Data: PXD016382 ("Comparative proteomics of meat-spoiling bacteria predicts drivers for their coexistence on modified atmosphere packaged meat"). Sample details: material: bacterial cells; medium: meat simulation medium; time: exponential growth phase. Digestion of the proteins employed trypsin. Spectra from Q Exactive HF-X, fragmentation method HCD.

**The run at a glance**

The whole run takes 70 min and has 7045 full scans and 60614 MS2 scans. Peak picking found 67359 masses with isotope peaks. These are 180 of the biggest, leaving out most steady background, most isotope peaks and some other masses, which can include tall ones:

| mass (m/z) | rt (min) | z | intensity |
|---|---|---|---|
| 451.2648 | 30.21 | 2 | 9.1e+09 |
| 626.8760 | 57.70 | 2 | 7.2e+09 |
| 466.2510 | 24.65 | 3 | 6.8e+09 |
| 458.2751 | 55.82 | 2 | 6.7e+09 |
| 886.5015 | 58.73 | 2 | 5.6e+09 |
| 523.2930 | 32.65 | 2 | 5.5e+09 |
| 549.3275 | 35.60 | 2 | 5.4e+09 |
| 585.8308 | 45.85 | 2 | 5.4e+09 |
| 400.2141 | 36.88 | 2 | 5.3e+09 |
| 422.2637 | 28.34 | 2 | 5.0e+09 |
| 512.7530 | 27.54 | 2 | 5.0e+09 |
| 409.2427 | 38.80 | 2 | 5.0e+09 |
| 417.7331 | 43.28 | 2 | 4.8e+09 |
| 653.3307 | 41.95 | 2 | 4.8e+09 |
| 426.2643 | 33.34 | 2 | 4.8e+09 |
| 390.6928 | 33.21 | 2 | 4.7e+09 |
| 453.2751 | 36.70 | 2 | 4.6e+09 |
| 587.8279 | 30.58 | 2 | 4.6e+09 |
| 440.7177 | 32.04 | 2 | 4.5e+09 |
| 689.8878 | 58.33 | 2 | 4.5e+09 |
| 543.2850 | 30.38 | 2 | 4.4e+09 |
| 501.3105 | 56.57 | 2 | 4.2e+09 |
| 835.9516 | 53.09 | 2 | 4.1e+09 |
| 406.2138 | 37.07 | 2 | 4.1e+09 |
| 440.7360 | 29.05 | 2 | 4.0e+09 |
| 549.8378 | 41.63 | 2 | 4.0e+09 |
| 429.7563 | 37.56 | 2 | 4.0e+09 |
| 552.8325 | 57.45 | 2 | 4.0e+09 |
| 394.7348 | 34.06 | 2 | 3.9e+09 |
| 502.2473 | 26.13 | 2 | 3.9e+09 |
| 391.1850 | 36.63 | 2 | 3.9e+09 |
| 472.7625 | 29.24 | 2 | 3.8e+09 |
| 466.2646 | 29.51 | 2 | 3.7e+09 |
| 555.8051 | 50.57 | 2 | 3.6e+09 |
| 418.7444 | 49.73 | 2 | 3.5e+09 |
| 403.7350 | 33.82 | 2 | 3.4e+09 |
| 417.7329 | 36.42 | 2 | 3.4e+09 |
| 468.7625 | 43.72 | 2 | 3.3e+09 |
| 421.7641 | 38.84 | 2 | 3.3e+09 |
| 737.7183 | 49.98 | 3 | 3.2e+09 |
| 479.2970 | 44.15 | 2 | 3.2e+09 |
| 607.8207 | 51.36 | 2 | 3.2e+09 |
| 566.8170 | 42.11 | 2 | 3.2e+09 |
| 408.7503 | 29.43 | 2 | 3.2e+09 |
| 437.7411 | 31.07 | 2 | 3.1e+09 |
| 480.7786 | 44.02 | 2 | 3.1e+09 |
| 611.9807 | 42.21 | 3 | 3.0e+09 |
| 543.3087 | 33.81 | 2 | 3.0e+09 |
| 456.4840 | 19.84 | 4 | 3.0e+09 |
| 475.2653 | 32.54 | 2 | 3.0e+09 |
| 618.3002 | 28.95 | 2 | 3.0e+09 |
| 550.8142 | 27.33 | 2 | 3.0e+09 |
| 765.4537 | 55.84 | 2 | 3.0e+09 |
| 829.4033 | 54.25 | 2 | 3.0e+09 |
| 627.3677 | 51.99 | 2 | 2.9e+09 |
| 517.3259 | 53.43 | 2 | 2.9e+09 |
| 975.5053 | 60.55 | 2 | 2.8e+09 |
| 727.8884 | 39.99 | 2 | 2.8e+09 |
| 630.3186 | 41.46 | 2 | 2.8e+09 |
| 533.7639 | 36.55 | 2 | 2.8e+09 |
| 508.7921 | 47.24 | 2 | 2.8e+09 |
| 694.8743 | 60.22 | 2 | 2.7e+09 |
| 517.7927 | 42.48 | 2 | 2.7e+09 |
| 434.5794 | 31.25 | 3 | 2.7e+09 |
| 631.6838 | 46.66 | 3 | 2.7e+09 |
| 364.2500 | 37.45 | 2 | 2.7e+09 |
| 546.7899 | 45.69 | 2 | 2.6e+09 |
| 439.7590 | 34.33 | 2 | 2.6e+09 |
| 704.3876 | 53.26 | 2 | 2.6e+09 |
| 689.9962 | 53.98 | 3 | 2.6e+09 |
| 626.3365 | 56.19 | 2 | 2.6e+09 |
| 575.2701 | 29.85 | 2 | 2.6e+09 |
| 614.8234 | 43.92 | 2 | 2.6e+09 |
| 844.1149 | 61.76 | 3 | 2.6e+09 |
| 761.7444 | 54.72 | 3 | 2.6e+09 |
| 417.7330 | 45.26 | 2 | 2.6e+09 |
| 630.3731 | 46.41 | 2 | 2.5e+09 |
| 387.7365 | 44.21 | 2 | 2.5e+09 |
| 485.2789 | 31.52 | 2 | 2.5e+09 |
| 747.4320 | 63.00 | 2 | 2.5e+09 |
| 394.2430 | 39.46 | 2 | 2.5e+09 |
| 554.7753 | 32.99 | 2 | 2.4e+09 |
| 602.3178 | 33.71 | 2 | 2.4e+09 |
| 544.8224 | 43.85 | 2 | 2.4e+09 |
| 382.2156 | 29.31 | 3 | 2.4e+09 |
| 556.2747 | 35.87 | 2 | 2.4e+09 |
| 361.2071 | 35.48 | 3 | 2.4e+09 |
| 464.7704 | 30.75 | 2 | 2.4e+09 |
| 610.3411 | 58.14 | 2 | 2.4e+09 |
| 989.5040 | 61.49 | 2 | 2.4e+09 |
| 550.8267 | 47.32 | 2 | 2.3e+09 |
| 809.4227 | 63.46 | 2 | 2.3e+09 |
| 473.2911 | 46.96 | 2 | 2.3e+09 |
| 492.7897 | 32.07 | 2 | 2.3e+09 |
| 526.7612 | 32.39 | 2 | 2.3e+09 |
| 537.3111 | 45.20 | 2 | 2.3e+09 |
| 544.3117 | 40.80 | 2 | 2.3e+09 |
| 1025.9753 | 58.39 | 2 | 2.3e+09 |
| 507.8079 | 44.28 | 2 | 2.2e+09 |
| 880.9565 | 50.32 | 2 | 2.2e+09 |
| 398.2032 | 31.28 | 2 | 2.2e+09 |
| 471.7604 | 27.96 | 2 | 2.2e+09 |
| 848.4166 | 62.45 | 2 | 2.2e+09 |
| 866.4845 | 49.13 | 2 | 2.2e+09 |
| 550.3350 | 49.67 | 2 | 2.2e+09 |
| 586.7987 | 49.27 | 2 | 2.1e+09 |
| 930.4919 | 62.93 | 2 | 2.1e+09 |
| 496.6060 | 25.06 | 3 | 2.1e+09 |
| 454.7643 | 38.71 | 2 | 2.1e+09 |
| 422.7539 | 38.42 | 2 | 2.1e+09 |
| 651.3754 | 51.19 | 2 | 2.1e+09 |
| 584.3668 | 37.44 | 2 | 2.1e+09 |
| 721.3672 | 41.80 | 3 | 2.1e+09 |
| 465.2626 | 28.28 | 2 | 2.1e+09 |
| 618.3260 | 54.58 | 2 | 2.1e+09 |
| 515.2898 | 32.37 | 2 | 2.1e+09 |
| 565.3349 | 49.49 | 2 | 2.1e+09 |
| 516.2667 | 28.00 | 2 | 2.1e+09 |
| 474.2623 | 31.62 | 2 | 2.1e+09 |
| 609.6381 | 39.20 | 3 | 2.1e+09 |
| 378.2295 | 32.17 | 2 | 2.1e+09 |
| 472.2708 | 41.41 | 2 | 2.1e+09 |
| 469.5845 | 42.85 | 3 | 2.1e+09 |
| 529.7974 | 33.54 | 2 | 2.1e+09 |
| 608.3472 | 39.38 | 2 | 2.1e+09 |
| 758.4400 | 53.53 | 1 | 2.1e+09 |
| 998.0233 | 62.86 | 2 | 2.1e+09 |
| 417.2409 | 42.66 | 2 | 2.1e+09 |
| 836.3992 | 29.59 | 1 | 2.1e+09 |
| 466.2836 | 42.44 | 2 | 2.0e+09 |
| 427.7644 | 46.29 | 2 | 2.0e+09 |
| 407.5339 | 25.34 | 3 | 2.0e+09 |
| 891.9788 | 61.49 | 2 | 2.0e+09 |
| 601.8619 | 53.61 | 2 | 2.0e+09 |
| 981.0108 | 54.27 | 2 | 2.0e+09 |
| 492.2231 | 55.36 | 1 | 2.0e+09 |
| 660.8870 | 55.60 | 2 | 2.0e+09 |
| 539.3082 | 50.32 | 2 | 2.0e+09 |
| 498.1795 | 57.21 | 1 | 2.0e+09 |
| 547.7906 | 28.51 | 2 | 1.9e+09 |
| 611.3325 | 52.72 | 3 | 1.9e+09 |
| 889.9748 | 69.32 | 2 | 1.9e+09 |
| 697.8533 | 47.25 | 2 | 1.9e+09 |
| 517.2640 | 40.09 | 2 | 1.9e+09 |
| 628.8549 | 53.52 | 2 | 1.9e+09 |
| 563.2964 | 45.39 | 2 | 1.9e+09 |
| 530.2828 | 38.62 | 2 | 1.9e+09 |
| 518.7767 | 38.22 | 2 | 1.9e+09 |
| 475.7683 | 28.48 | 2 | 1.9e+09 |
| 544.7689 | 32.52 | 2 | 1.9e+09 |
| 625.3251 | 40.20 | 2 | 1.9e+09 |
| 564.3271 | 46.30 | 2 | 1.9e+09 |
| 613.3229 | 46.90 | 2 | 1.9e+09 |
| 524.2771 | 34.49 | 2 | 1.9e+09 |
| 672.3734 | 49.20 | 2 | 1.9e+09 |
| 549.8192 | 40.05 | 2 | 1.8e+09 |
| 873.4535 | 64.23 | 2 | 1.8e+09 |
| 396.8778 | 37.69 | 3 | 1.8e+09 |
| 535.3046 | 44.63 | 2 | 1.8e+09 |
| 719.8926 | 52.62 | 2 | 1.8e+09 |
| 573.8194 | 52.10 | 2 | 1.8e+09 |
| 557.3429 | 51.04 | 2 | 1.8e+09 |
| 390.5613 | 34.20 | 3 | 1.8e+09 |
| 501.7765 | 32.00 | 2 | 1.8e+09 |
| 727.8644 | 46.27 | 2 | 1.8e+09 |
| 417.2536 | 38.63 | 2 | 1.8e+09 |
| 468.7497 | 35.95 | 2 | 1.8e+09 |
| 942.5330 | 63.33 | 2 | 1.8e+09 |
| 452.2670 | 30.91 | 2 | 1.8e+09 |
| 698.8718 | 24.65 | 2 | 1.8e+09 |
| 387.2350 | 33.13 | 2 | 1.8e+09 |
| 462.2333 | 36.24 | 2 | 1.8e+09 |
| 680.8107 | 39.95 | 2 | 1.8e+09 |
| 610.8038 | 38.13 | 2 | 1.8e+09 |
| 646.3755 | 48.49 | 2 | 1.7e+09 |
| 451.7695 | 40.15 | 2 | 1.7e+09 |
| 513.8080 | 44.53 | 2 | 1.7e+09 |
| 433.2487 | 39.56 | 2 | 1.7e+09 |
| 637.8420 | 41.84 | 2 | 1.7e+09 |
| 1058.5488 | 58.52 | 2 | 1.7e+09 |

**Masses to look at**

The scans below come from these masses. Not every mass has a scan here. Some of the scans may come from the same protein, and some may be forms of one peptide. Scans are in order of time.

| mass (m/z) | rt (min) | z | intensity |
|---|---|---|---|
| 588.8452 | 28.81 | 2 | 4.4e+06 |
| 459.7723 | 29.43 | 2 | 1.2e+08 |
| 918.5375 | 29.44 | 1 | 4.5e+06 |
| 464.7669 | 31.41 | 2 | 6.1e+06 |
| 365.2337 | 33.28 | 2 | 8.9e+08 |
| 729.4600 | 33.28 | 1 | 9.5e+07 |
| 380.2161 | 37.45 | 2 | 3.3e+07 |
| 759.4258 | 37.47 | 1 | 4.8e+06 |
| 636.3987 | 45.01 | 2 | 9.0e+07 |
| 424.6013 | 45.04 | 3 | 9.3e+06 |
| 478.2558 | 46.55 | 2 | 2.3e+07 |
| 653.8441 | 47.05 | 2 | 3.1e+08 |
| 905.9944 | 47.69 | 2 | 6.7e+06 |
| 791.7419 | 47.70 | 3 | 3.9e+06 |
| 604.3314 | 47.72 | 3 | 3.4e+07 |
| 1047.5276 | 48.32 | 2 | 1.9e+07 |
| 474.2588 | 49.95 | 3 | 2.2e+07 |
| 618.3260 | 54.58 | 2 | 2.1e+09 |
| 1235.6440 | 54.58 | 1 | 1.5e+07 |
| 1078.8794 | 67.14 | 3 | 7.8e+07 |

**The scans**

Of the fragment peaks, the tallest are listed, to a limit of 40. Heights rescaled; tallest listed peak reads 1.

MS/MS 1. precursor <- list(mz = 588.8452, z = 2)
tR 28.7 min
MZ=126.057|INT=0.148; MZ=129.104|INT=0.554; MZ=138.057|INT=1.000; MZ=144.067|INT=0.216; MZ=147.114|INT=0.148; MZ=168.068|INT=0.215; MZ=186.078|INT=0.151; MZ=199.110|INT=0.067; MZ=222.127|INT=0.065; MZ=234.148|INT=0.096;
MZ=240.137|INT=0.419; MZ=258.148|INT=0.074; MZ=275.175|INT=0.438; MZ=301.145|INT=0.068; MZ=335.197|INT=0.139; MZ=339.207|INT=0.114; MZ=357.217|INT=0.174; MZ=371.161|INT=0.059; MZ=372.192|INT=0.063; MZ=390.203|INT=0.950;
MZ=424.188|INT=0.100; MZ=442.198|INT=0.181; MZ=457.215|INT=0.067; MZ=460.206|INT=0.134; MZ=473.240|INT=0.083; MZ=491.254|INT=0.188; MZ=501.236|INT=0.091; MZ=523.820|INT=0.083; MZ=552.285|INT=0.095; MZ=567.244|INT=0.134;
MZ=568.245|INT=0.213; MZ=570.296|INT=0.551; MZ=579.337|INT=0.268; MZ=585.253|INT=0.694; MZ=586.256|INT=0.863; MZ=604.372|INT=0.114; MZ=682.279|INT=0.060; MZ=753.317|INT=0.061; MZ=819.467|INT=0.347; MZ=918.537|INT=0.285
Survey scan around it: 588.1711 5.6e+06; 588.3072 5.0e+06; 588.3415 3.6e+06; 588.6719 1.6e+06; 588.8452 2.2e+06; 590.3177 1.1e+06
Top candidate: EKVSQLGVTSK selected as M+1
Conf.: very high, 99%
Peaks accounted for: 129.10: y1-H2O | 147.11: y1 | 234.15: y2 | 240.14: b2-H2O | 258.15: b2 | 335.20: y3 | 339.21: b3-H2O | 357.22: b3 | 523.82: y10^2+ | 579.34: precursor-H2O^2+ | 604.37: y6 | 819.47: y8 | 918.54: y9

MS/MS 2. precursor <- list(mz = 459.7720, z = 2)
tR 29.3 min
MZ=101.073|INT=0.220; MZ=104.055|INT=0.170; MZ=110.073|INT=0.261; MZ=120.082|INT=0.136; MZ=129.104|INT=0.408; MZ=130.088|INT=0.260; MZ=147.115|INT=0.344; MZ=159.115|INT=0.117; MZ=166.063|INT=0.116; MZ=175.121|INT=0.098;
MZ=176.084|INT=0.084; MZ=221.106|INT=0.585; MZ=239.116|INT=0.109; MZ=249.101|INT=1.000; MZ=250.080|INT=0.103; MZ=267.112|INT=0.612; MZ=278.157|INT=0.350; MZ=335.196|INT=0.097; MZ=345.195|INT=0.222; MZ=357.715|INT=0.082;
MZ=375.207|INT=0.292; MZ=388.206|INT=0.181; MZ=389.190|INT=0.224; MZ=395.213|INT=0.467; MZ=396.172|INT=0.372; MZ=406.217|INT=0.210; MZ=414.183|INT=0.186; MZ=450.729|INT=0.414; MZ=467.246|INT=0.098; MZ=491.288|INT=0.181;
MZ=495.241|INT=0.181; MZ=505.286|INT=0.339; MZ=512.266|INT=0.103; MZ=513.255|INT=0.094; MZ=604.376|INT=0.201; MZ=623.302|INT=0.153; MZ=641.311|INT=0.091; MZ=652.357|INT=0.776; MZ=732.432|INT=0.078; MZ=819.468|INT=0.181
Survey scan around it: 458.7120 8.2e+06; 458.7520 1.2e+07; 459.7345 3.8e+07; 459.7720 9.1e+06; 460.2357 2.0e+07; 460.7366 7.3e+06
Top candidate: VSQLGVTSK
Conf.: very high, 99%
Peaks accounted for: 101.07: Q immonium | 129.10: y1-H2O | 130.09: y1-NH3 | 147.12: y1 | 159.12: a2 | 335.20: y3 | 357.72: y7-H2O^2+ | 491.29: y5 | 604.38: y6 | 732.43: y7 | 819.47: y8

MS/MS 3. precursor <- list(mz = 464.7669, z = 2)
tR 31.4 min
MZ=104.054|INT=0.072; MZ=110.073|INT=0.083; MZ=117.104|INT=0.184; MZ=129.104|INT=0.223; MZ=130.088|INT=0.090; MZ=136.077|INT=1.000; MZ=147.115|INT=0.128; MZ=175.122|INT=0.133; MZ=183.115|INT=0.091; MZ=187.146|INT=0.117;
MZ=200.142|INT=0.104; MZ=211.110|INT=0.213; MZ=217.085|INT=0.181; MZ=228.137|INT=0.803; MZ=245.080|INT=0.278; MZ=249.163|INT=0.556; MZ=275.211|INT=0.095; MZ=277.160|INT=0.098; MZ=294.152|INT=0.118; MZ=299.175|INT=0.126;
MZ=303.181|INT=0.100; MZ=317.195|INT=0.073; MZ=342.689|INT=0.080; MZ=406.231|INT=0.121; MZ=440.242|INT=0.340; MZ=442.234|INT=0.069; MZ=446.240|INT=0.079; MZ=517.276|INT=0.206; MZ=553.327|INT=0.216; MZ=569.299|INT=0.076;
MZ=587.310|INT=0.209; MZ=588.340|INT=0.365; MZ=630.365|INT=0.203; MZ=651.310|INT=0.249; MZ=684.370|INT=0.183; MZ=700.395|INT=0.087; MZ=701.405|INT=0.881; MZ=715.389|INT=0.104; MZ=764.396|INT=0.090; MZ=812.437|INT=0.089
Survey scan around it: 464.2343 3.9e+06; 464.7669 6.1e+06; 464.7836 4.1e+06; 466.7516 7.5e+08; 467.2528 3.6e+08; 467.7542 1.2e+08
Top candidate: VQALAEAAR
Conf.: high, 90%
Peaks accounted for: 175.12: y1 | 200.14: a2 | 211.11: b2-NH3 | 228.14: b2 | 299.18: b3 | 317.20: y3 | 342.69: y7-NH3^2+ | 406.23: y8-H2O^2+ | 446.24: y4 | 517.28: y5 | 630.37: y6 | 684.37: y7-NH3 | 701.41: y7 | 812.44: y8-NH3

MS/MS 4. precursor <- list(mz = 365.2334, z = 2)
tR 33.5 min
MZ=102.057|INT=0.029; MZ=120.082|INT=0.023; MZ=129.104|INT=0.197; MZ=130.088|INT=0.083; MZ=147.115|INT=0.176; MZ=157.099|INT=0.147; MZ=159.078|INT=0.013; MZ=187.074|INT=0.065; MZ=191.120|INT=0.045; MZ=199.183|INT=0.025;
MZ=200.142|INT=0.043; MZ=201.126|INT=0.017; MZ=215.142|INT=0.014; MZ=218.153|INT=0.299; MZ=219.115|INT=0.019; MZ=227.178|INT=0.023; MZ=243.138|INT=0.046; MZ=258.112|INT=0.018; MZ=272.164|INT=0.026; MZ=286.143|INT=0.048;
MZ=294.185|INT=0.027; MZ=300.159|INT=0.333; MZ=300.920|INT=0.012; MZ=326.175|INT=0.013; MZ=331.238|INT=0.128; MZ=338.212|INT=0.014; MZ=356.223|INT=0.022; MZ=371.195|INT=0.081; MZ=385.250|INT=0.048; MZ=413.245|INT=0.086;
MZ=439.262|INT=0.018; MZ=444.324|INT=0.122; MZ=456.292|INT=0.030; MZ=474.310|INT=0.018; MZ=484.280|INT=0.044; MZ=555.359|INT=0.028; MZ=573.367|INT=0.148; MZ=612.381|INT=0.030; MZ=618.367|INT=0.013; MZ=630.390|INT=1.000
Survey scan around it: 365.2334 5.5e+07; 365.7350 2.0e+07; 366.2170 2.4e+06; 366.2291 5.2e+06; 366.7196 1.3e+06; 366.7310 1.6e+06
Top candidate: VGELIAK
Conf.: very high, 99%
Peaks accounted for: 102.06: E immonium | 129.10: a2 | 130.09: y1-NH3 | 147.12: y1 | 157.10: b2 | 159.08: int GE-CO | 187.07: int GE | 199.18: int LI-CO | 200.14: y2-H2O | 201.13: y2-NH3 | 215.14: int EL-CO | 218.15: y2 | 227.18: int LI | 243.14: int EL | 286.14: b3 | 300.16: int GEL | 331.24: y3 | 338.21: int ELI-H2O | 356.22: int ELI | 413.25: int GELI | 444.32: y4 | 555.36: y5-H2O | 573.37: y5 | 612.38: y6-H2O | 630.39: y6

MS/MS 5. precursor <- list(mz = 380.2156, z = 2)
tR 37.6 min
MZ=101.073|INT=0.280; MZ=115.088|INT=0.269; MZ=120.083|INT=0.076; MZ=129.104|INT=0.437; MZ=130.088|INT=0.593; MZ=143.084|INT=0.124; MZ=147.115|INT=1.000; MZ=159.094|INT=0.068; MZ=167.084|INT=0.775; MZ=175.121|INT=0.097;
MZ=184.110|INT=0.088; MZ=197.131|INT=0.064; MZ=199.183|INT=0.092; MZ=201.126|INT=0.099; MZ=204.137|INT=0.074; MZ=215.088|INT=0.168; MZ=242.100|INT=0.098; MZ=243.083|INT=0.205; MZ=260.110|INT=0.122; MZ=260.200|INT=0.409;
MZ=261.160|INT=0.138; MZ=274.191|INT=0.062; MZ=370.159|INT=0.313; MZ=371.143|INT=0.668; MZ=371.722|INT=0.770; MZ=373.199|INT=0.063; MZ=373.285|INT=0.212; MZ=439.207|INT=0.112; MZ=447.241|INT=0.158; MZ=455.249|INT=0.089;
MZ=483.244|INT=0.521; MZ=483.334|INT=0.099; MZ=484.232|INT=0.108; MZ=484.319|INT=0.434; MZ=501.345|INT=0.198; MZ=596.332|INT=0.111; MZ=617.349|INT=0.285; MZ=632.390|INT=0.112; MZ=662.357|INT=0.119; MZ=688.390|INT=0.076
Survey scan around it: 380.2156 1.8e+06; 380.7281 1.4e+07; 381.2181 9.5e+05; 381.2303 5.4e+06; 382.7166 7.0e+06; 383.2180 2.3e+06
Top candidate: AAGLWGGK
Conf.: very high, 99%
Peaks accounted for: 115.09: a2 | 129.10: y1-H2O | 130.09: y1-NH3 | 143.08: b2 | 147.12: y1 | 159.09: W immonium | 204.14: y2 | 261.16: y3 | 447.24: y4 | 617.35: y6 | 688.39: y7

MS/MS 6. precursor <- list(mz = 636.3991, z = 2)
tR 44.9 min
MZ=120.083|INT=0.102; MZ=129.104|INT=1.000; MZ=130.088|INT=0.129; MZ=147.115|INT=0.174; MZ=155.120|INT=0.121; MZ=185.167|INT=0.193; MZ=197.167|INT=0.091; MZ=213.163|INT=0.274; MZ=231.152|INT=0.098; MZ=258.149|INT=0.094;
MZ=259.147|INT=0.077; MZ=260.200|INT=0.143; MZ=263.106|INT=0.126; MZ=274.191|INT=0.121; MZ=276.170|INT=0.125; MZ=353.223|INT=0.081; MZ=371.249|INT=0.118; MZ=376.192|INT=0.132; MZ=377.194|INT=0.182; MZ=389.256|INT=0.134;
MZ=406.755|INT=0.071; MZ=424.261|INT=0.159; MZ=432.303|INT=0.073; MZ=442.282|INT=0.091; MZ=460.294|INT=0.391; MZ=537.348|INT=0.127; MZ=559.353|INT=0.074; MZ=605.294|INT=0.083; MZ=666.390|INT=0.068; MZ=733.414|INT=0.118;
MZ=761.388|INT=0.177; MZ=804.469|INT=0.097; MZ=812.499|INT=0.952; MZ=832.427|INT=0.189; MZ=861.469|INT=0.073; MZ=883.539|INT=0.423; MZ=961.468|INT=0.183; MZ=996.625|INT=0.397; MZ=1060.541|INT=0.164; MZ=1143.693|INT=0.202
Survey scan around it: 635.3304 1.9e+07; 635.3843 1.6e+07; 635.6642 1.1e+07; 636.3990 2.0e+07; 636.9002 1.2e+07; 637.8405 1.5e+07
Top candidate: KFLAPGVVAIEK
Conf.: very high, 99%
Peaks accounted for: 120.08: F immonium | 129.10: y1-H2O | 130.09: y1-NH3 | 147.12: y1 | 258.15: y2-H2O | 259.15: b2-NH3 | 276.17: b2 | 353.22: int PGVV | 371.25: b3-H2O | 389.26: b3 | 406.76: b8^2+ | 442.28: b9^2+ | 460.29: b4 | 559.35: y5 | 812.50: b8 | 883.54: b9 | 996.63: b10 | 1143.69: y11

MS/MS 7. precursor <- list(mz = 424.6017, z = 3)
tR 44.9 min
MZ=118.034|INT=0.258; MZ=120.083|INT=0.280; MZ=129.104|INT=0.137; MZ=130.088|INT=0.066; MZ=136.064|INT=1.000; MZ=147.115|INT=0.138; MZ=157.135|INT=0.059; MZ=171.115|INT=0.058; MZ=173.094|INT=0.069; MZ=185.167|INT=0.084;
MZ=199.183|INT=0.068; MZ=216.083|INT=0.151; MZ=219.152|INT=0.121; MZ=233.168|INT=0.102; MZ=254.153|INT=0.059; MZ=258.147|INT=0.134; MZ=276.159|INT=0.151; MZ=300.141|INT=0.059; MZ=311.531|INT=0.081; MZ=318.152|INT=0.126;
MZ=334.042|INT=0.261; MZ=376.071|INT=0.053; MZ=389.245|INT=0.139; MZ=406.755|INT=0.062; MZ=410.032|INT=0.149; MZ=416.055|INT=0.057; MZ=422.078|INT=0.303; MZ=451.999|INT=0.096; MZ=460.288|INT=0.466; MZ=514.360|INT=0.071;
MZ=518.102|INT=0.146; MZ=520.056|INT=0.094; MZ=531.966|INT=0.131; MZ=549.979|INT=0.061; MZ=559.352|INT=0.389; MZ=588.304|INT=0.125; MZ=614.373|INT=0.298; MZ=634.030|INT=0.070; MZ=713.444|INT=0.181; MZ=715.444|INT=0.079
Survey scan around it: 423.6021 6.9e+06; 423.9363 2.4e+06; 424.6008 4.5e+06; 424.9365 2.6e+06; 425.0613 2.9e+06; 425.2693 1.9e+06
Top candidate: KFLAPGVVAIEK
Conf.: very high, 99%
Peaks accounted for: 120.08: F immonium | 129.10: y1-H2O | 130.09: y1-NH3 | 147.12: y1 | 254.15: int PGV | 258.15: y2-H2O | 276.16: y2 | 389.25: y3 | 559.35: y5 | 614.37: b6 | 713.44: b7 | 715.44: y7

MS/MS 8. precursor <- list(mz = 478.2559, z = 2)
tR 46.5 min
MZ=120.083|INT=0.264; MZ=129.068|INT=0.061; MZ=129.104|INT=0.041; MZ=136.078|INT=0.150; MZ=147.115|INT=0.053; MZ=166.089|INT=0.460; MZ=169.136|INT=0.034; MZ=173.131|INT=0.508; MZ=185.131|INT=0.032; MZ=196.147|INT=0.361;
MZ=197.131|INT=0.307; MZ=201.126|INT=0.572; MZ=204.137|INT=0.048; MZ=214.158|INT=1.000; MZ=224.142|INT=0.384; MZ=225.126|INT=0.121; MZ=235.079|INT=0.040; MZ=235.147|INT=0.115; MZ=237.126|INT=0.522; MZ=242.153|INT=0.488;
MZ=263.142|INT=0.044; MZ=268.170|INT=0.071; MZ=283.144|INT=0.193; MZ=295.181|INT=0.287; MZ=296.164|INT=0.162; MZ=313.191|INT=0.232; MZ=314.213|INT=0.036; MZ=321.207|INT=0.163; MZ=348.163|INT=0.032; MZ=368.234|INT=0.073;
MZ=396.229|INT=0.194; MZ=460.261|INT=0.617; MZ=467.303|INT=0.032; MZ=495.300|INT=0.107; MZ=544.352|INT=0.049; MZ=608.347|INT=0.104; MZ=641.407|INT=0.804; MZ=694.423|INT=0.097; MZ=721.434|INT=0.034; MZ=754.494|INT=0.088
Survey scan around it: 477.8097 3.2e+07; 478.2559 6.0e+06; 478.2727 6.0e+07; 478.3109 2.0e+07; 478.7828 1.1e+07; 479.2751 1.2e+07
Top candidate: M(ox)SIFGSIGK
Conf.: high, 90%
Peaks accounted for: 120.08: F immonium | 129.10: y1-H2O | 147.12: y1 | 204.14: y2 | 235.08: b2 | 296.16: y6-NH3^2+ | 348.16: b3 | 608.35: y6 | 721.43: y7
Another precursor seems to contribute: SLIPGQIVK, charge 2, m/z 477.81; its peaks: 201.13: b2 | 314.21: b3 | 544.35: y5 | 641.41: y6 | 754.49: y7

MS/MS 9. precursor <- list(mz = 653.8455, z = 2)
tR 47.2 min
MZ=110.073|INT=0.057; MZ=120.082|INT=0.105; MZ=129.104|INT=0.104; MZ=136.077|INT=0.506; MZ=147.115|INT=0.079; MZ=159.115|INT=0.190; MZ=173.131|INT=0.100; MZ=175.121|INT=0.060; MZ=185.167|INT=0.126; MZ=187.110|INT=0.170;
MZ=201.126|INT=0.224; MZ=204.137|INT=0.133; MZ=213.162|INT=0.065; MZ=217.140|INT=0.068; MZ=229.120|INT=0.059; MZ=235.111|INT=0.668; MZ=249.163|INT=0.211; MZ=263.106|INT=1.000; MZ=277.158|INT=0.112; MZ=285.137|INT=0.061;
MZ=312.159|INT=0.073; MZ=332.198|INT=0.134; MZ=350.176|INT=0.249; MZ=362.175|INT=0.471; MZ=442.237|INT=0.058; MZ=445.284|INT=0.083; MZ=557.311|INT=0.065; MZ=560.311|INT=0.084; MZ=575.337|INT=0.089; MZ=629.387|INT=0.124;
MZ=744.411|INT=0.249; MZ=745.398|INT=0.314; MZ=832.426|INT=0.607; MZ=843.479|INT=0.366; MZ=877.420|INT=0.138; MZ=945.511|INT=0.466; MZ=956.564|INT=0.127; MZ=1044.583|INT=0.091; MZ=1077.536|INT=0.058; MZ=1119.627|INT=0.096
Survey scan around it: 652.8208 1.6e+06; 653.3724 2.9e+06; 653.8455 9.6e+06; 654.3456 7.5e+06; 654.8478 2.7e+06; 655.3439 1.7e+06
Top candidate: DFVLSGQDLQGK
Conf.: very high, 99%
Peaks accounted for: 120.08: F immonium | 129.10: y1-H2O | 147.12: y1 | 173.13: int LS-CO | 185.17: int VL-CO | 187.11: y2-NH3 | 201.13: int LS | 204.14: y2 | 213.16: int VL | 229.12: int DL | 235.11: a2 | 263.11: b2 | 332.20: y3 | 362.18: b3 | 445.28: y4 | 560.31: y5 | 745.40: y7 | 832.43: y8 | 945.51: y9 | 1044.58: y10
Another precursor seems to contribute: SVYIVDAQGVVR, charge 2, m/z 653.37; its peaks: 175.12: y1 | 350.18: b3 | 744.41: y7 | 843.48: y8 | 956.56: y9 | 1119.63: y10

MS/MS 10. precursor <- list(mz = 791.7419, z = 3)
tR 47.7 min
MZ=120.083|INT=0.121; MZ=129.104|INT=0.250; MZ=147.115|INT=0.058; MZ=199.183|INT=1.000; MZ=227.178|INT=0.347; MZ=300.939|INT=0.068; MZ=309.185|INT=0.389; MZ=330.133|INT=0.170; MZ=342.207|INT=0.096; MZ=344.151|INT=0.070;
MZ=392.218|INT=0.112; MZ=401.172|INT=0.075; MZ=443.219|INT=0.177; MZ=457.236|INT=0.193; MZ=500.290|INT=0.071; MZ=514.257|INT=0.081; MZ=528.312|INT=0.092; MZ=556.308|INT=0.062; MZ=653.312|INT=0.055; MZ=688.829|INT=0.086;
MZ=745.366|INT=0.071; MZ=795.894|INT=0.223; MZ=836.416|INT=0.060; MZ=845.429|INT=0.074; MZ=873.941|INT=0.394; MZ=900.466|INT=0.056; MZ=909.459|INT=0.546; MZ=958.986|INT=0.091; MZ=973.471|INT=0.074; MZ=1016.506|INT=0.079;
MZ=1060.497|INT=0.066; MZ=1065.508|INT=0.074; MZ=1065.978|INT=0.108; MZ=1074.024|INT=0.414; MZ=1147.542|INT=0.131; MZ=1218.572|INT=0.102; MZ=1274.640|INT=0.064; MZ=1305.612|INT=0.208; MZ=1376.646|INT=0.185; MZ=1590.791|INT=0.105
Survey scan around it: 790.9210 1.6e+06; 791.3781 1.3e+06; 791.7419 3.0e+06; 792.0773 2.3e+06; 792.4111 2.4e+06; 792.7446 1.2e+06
Top candidate: LIDDVAGVTLASASSHDTEVSGTK
Conf.: very high, 99%
Peaks accounted for: 129.10: y1-H2O | 147.12: y1 | 199.18: a2 | 227.18: b2 | 330.13: int DDV | 342.21: b3 | 344.15: int IDD | 392.22: y4 | 401.17: int DDVA | 443.22: int IDDV | 457.24: b4 | 528.31: a5 | 556.31: b5 | 653.31: y13^2+ | 688.83: y14^2+ | 745.37: y15^2+ | 795.89: y16^2+ | 836.42: y8 | 845.43: y17^2+ | 873.94: y18^2+ | 900.47: y19-H2O^2+ | 909.46: y19^2+ | 958.99: y20^2+ | 973.47: y9 | 1016.51: y21^2+ | 1060.50: y10 | 1065.51: y22-NH3^2+ | 1074.02: y22^2+ | 1147.54: y11 | 1218.57: y12 | 1305.61: y13 | 1376.65: y14 | 1590.79: y16

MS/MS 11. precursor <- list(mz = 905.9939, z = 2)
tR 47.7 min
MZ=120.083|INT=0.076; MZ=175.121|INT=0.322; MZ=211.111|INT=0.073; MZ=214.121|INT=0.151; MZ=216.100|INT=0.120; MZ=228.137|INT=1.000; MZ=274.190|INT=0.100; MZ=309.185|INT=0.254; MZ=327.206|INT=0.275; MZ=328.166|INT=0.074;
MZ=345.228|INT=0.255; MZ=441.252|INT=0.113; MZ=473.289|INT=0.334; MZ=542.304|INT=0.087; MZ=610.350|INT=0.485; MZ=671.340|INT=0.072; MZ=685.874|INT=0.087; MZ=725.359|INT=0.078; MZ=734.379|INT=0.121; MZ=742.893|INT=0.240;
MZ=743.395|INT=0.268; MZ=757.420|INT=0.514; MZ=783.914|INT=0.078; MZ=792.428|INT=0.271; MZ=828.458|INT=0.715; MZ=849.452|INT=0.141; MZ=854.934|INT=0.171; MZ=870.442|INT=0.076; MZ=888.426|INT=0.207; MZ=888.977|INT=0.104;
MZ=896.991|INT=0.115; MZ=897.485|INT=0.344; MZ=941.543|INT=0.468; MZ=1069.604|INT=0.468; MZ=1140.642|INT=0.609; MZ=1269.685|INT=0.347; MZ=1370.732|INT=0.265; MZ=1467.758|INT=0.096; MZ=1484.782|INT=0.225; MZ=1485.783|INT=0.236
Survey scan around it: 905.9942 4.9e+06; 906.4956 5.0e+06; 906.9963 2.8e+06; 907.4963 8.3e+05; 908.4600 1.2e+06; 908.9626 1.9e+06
Top candidate: INVNTEAQLAFHQAVR
Conf.: very high, 99%
Peaks accounted for: 120.08: F immonium | 175.12: y1 | 211.11: b2-NH3 | 214.12: int NV | 216.10: int NT | 228.14: b2 | 274.19: y2 | 327.21: b3 | 328.17: int NVN | 345.23: y3 | 441.25: b4 | 473.29: y4 | 542.30: b5 | 610.35: y5 | 671.34: b6 | 685.87: y12^2+ | 725.36: b7-NH3 | 734.38: y13-NH3^2+ | 742.89: y13^2+ | 743.40: y13^2+ isotope | 757.42: y6 | 783.91: y14-NH3^2+ | 792.43: y14^2+ | 828.46: y7 | 849.45: y15^2+ | 870.44: b8 | 896.99: precursor-H2O^2+ | 897.49: precursor-NH3^2+ | 941.54: y8 | 1069.60: y9 | 1140.64: y10 | 1269.69: y11 | 1370.73: y12 | 1467.76: y13-NH3 | 1484.78: y13 | 1485.78: y13 isotope

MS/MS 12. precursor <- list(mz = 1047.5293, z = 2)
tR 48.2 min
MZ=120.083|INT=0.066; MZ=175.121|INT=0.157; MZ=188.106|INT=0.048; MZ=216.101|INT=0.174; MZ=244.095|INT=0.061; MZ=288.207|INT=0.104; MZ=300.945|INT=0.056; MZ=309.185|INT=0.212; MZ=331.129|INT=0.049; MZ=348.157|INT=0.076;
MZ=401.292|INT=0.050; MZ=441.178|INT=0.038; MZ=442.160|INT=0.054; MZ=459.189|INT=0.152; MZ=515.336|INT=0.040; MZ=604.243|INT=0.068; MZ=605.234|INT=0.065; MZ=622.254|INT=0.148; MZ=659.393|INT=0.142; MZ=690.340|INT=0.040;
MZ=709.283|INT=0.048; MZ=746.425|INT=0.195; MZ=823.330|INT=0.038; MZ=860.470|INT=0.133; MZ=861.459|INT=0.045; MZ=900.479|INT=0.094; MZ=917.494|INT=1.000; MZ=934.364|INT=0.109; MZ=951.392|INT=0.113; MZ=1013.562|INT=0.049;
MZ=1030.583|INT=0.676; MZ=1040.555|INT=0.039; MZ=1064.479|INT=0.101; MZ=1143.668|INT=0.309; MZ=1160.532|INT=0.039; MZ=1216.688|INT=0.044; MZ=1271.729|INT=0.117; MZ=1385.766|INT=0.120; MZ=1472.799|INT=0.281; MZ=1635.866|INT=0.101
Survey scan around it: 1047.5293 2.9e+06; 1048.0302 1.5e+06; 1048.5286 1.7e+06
Top candidate: NTDQYSNQIIGNSGSNLLR
Conf.: very high, 99%
Peaks accounted for: 175.12: y1 | 188.11: a2 | 216.10: b2 | 244.10: int DQ | 288.21: y2 | 331.13: b3 | 401.29: y3 | 441.18: b4-H2O | 442.16: b4-NH3 | 459.19: b4 | 515.34: y4 | 604.24: b5-H2O | 605.23: b5-NH3 | 622.25: b5 | 659.39: y6 | 709.28: b6 | 746.43: y7 | 823.33: b7 | 860.47: y8 | 917.49: y9 | 934.36: b8-NH3 | 951.39: b8 | 1030.58: y10 | 1064.48: b9 | 1143.67: y11 | 1160.53: b10-NH3 | 1271.73: y12 | 1385.77: y13 | 1472.80: y14 | 1635.87: y15

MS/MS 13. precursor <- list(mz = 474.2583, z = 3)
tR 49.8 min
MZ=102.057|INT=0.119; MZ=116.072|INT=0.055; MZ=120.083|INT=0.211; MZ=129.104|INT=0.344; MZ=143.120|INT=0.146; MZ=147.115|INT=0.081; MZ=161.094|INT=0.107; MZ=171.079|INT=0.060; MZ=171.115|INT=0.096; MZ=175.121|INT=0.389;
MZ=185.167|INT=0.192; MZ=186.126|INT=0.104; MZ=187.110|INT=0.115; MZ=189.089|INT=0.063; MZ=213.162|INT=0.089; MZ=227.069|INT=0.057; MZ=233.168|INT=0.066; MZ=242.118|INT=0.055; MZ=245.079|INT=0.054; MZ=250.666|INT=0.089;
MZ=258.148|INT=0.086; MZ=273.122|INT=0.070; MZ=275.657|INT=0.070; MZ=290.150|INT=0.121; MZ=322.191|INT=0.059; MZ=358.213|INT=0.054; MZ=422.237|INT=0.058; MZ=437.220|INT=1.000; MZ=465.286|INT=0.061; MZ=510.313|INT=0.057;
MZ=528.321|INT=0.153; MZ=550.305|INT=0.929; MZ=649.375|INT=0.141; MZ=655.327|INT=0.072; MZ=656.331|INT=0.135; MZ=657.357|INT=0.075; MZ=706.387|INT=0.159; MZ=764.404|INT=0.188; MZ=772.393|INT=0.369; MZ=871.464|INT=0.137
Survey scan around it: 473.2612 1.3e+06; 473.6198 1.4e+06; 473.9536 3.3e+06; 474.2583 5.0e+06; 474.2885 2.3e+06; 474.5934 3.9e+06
Top candidate: GKTAGLEDVIFDR
Conf.: very high, 99%
Peaks accounted for: 102.06: E immonium | 120.08: F immonium | 143.12: int GL-CO | 171.12: int GL | 175.12: y1 | 185.17: int VI-CO | 186.13: b2 | 213.16: int VI | 227.07: int ED-H2O | 245.08: int ED | 273.12: y2-NH3 | 275.66: y4^2+ | 290.15: y2 | 358.21: b4 | 437.22: y3 | 510.31: b6-H2O | 528.32: b6 | 550.31: y4 | 649.38: y5 | 764.40: y6 | 772.39: b8 | 871.46: b9

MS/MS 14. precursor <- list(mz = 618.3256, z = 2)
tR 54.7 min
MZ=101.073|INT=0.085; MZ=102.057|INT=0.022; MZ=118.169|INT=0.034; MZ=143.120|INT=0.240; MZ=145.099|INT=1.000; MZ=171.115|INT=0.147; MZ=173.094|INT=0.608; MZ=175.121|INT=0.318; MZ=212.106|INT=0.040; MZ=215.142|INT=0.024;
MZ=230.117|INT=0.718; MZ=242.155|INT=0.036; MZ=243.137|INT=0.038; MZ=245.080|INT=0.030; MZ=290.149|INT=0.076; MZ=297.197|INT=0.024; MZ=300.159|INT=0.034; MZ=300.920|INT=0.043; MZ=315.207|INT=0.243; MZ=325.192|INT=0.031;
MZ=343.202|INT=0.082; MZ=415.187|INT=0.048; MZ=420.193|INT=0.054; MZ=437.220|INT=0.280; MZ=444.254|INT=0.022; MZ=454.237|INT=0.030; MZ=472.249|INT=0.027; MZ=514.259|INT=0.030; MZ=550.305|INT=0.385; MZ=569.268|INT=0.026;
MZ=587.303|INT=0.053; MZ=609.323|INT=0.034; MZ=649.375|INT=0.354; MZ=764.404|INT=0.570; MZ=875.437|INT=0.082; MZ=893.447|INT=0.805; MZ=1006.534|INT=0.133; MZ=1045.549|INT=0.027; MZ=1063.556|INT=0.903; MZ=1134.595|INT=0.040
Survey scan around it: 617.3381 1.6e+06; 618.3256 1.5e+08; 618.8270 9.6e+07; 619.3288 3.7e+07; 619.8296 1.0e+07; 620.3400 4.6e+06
Against scan 13, the neutral mass is about 185.12 Da lighter. Recurring here: that scan's y1, y2, y3, y4, y5 and y6. Moved by the same mass: scan 13's b4 to 173.09 (b2 here), b6 to 343.20 (b4 here).
Top candidate: TAGLEDVIFDR
Conf.: very high, 99%
Peaks accounted for: 102.06: E immonium | 143.12: int GL-CO | 145.10: a2 | 171.12: int GL | 173.09: b2 | 175.12: y1 | 212.11: b3-H2O | 215.14: int LE-CO | 230.12: b3 | 242.16: int AGL | 243.14: int LE | 245.08: int ED | 290.15: y2 | 300.16: int GLE | 315.21: a4 | 325.19: y5^2+ | 343.20: b4 | 415.19: int GLED | 420.19: y3-NH3 | 437.22: y3 | 444.25: a5 | 454.24: b5-H2O | 472.25: b5 | 550.31: y4 | 569.27: b6-H2O | 609.32: precursor-H2O^2+ | 649.38: y5 | 764.40: y6 | 875.44: y7-H2O | 893.45: y7 | 1006.53: y8 | 1045.55: y9-H2O | 1063.56: y9 | 1134.60: y10

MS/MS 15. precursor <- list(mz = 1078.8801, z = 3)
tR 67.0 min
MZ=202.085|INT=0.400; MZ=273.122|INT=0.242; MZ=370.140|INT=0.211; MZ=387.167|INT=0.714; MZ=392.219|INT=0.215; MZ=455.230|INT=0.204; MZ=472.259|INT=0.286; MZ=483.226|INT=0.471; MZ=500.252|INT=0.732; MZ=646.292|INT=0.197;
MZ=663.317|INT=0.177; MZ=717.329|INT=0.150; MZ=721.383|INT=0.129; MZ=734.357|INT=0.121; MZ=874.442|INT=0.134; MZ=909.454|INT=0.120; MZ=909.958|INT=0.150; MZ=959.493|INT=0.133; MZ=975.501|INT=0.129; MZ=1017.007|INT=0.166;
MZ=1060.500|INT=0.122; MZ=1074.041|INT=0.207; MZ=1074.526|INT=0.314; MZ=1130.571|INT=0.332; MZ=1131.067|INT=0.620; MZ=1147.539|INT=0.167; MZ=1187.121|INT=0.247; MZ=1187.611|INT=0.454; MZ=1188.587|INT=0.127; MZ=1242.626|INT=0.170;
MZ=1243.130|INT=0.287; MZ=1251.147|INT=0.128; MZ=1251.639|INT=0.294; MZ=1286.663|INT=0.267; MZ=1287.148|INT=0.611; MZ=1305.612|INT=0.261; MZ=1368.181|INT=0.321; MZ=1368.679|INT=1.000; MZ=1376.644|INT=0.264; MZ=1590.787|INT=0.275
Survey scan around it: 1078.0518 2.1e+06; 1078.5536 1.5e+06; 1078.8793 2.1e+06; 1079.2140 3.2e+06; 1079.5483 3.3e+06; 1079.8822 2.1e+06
Relative to scan 10, this peptide measures about 861.41 Da heavier. Recurring here: scan 10's y4, y10, y11, y13, y14, y16 and y19^2+.
Top candidate: SNANIYAQLIDDVAGVTLASASSHDTEVSGTK
Conf.: high, 90%
Peaks accounted for: 202.09: b2 | 273.12: b3 | 370.14: b4-NH3 | 387.17: b4 | 392.22: y4 | 472.26: a5 | 483.23: b5-NH3 | 500.25: b5 | 646.29: b6-NH3 | 663.32: b6 | 717.33: b7-NH3 | 721.38: y7 | 734.36: b7 | 909.45: y19^2+ | 909.96: y19^2+ isotope | 975.50: b9 | 1060.50: y10 | 1130.57: y23^2+ | 1131.07: y23^2+ isotope | 1147.54: y11 | 1242.63: y25-NH3^2+ | 1243.13: y25-NH3^2+ isotope | 1251.15: y25^2+ | 1251.64: y25^2+ isotope | 1286.66: y26^2+ | 1305.61: y13 | 1368.18: y27^2+ | 1368.68: y27^2+ isotope | 1376.64: y14 | 1590.79: y16

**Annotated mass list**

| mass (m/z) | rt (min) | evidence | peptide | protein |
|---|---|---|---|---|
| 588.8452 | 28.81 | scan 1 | EKVSQLGVTSK selected as M+1 | Oligopeptide ABC transporter, periplasmic oligopeptide-binding protein OppA (TC 3.A.1.5.1) (A0A9Q3SYW4) |
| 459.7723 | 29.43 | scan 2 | VSQLGVTSK | Oligopeptide ABC transporter, periplasmic oligopeptide-binding protein OppA (TC 3.A.1.5.1) (A0A9Q3SYW4) |
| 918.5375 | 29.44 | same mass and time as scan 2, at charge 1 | VSQLGVTSK | Oligopeptide ABC transporter, periplasmic oligopeptide-binding protein OppA (TC 3.A.1.5.1) (A0A9Q3SYW4) |
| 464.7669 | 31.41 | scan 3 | VQALAEAAR | rplR |
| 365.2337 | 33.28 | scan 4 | VGELIAK | rplR |
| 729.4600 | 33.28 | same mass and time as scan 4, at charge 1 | VGELIAK | rplR |
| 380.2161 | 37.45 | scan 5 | AAGLWGGK | Oligopeptide ABC transporter, periplasmic oligopeptide-binding protein OppA (TC 3.A.1.5.1) (A0A9Q3SYW4) |
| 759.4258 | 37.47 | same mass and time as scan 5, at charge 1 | AAGLWGGK | Oligopeptide ABC transporter, periplasmic oligopeptide-binding protein OppA (TC 3.A.1.5.1) (A0A9Q3SYW4) |
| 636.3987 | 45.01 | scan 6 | KFLAPGVVAIEK | Fructose-bisphosphate aldolase class II (A0ABM9V7V5) |
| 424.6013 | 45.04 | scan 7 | KFLAPGVVAIEK | Fructose-bisphosphate aldolase class II (A0ABM9V7V5) |
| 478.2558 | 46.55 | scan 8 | M(ox)SIFGSIGK | Fructose-bisphosphate aldolase class II (A0ABM9V7V5) |
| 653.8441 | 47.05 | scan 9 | DFVLSGQDLQGK | Fructose-bisphosphate aldolase class II (A0ABM9V7V5) |
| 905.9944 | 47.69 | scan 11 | INVNTEAQLAFHQAVR | Fructose-bisphosphate aldolase class II (A0ABM9V7V5) |
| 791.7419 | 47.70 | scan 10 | LIDDVAGVTLASASSHDTEVSGTK | rplR |
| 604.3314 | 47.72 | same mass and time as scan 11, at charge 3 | INVNTEAQLAFHQAVR | Fructose-bisphosphate aldolase class II (A0ABM9V7V5) |
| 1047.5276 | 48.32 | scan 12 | NTDQYSNQIIGNSGSNLLR | Oligopeptide ABC transporter, periplasmic oligopeptide-binding protein OppA (TC 3.A.1.5.1) (A0A9Q3SYW4) |
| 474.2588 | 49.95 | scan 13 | GKTAGLEDVIFDR | rplR |
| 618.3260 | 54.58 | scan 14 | TAGLEDVIFDR | rplR |
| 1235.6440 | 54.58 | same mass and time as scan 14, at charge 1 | TAGLEDVIFDR | rplR |
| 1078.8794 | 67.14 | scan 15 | SNANIYAQLIDDVAGVTLASASSHDTEVSGTK | rplR |

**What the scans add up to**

- Scans 1, 2, 5 and 12: 4 peptides of Oligopeptide ABC transporter, periplasmic oligopeptide-binding protein OppA (TC 3.A.1.5.1) (C122C_1638, A0A9Q3SYW4). These scans cover residues 23-30, 54-72 and 151-161 of its 544 residues.
- Scans 3, 4, 10, 13, 14 and 15: 6 peptides of Large ribosomal subunit protein uL18 (rplR, A0A9Q3SXW7). These scans cover residues 36-67, 74-80, 82-94 and 103-111 of its 117 residues.
- Scans 6, 7, 8, 9 and 11: 4 peptides of Fructose-bisphosphate aldolase class II (C122C_1610, A0ABM9V7V5). These scans cover residues 234-261, 267-278 and 284-292 of its 295 residues.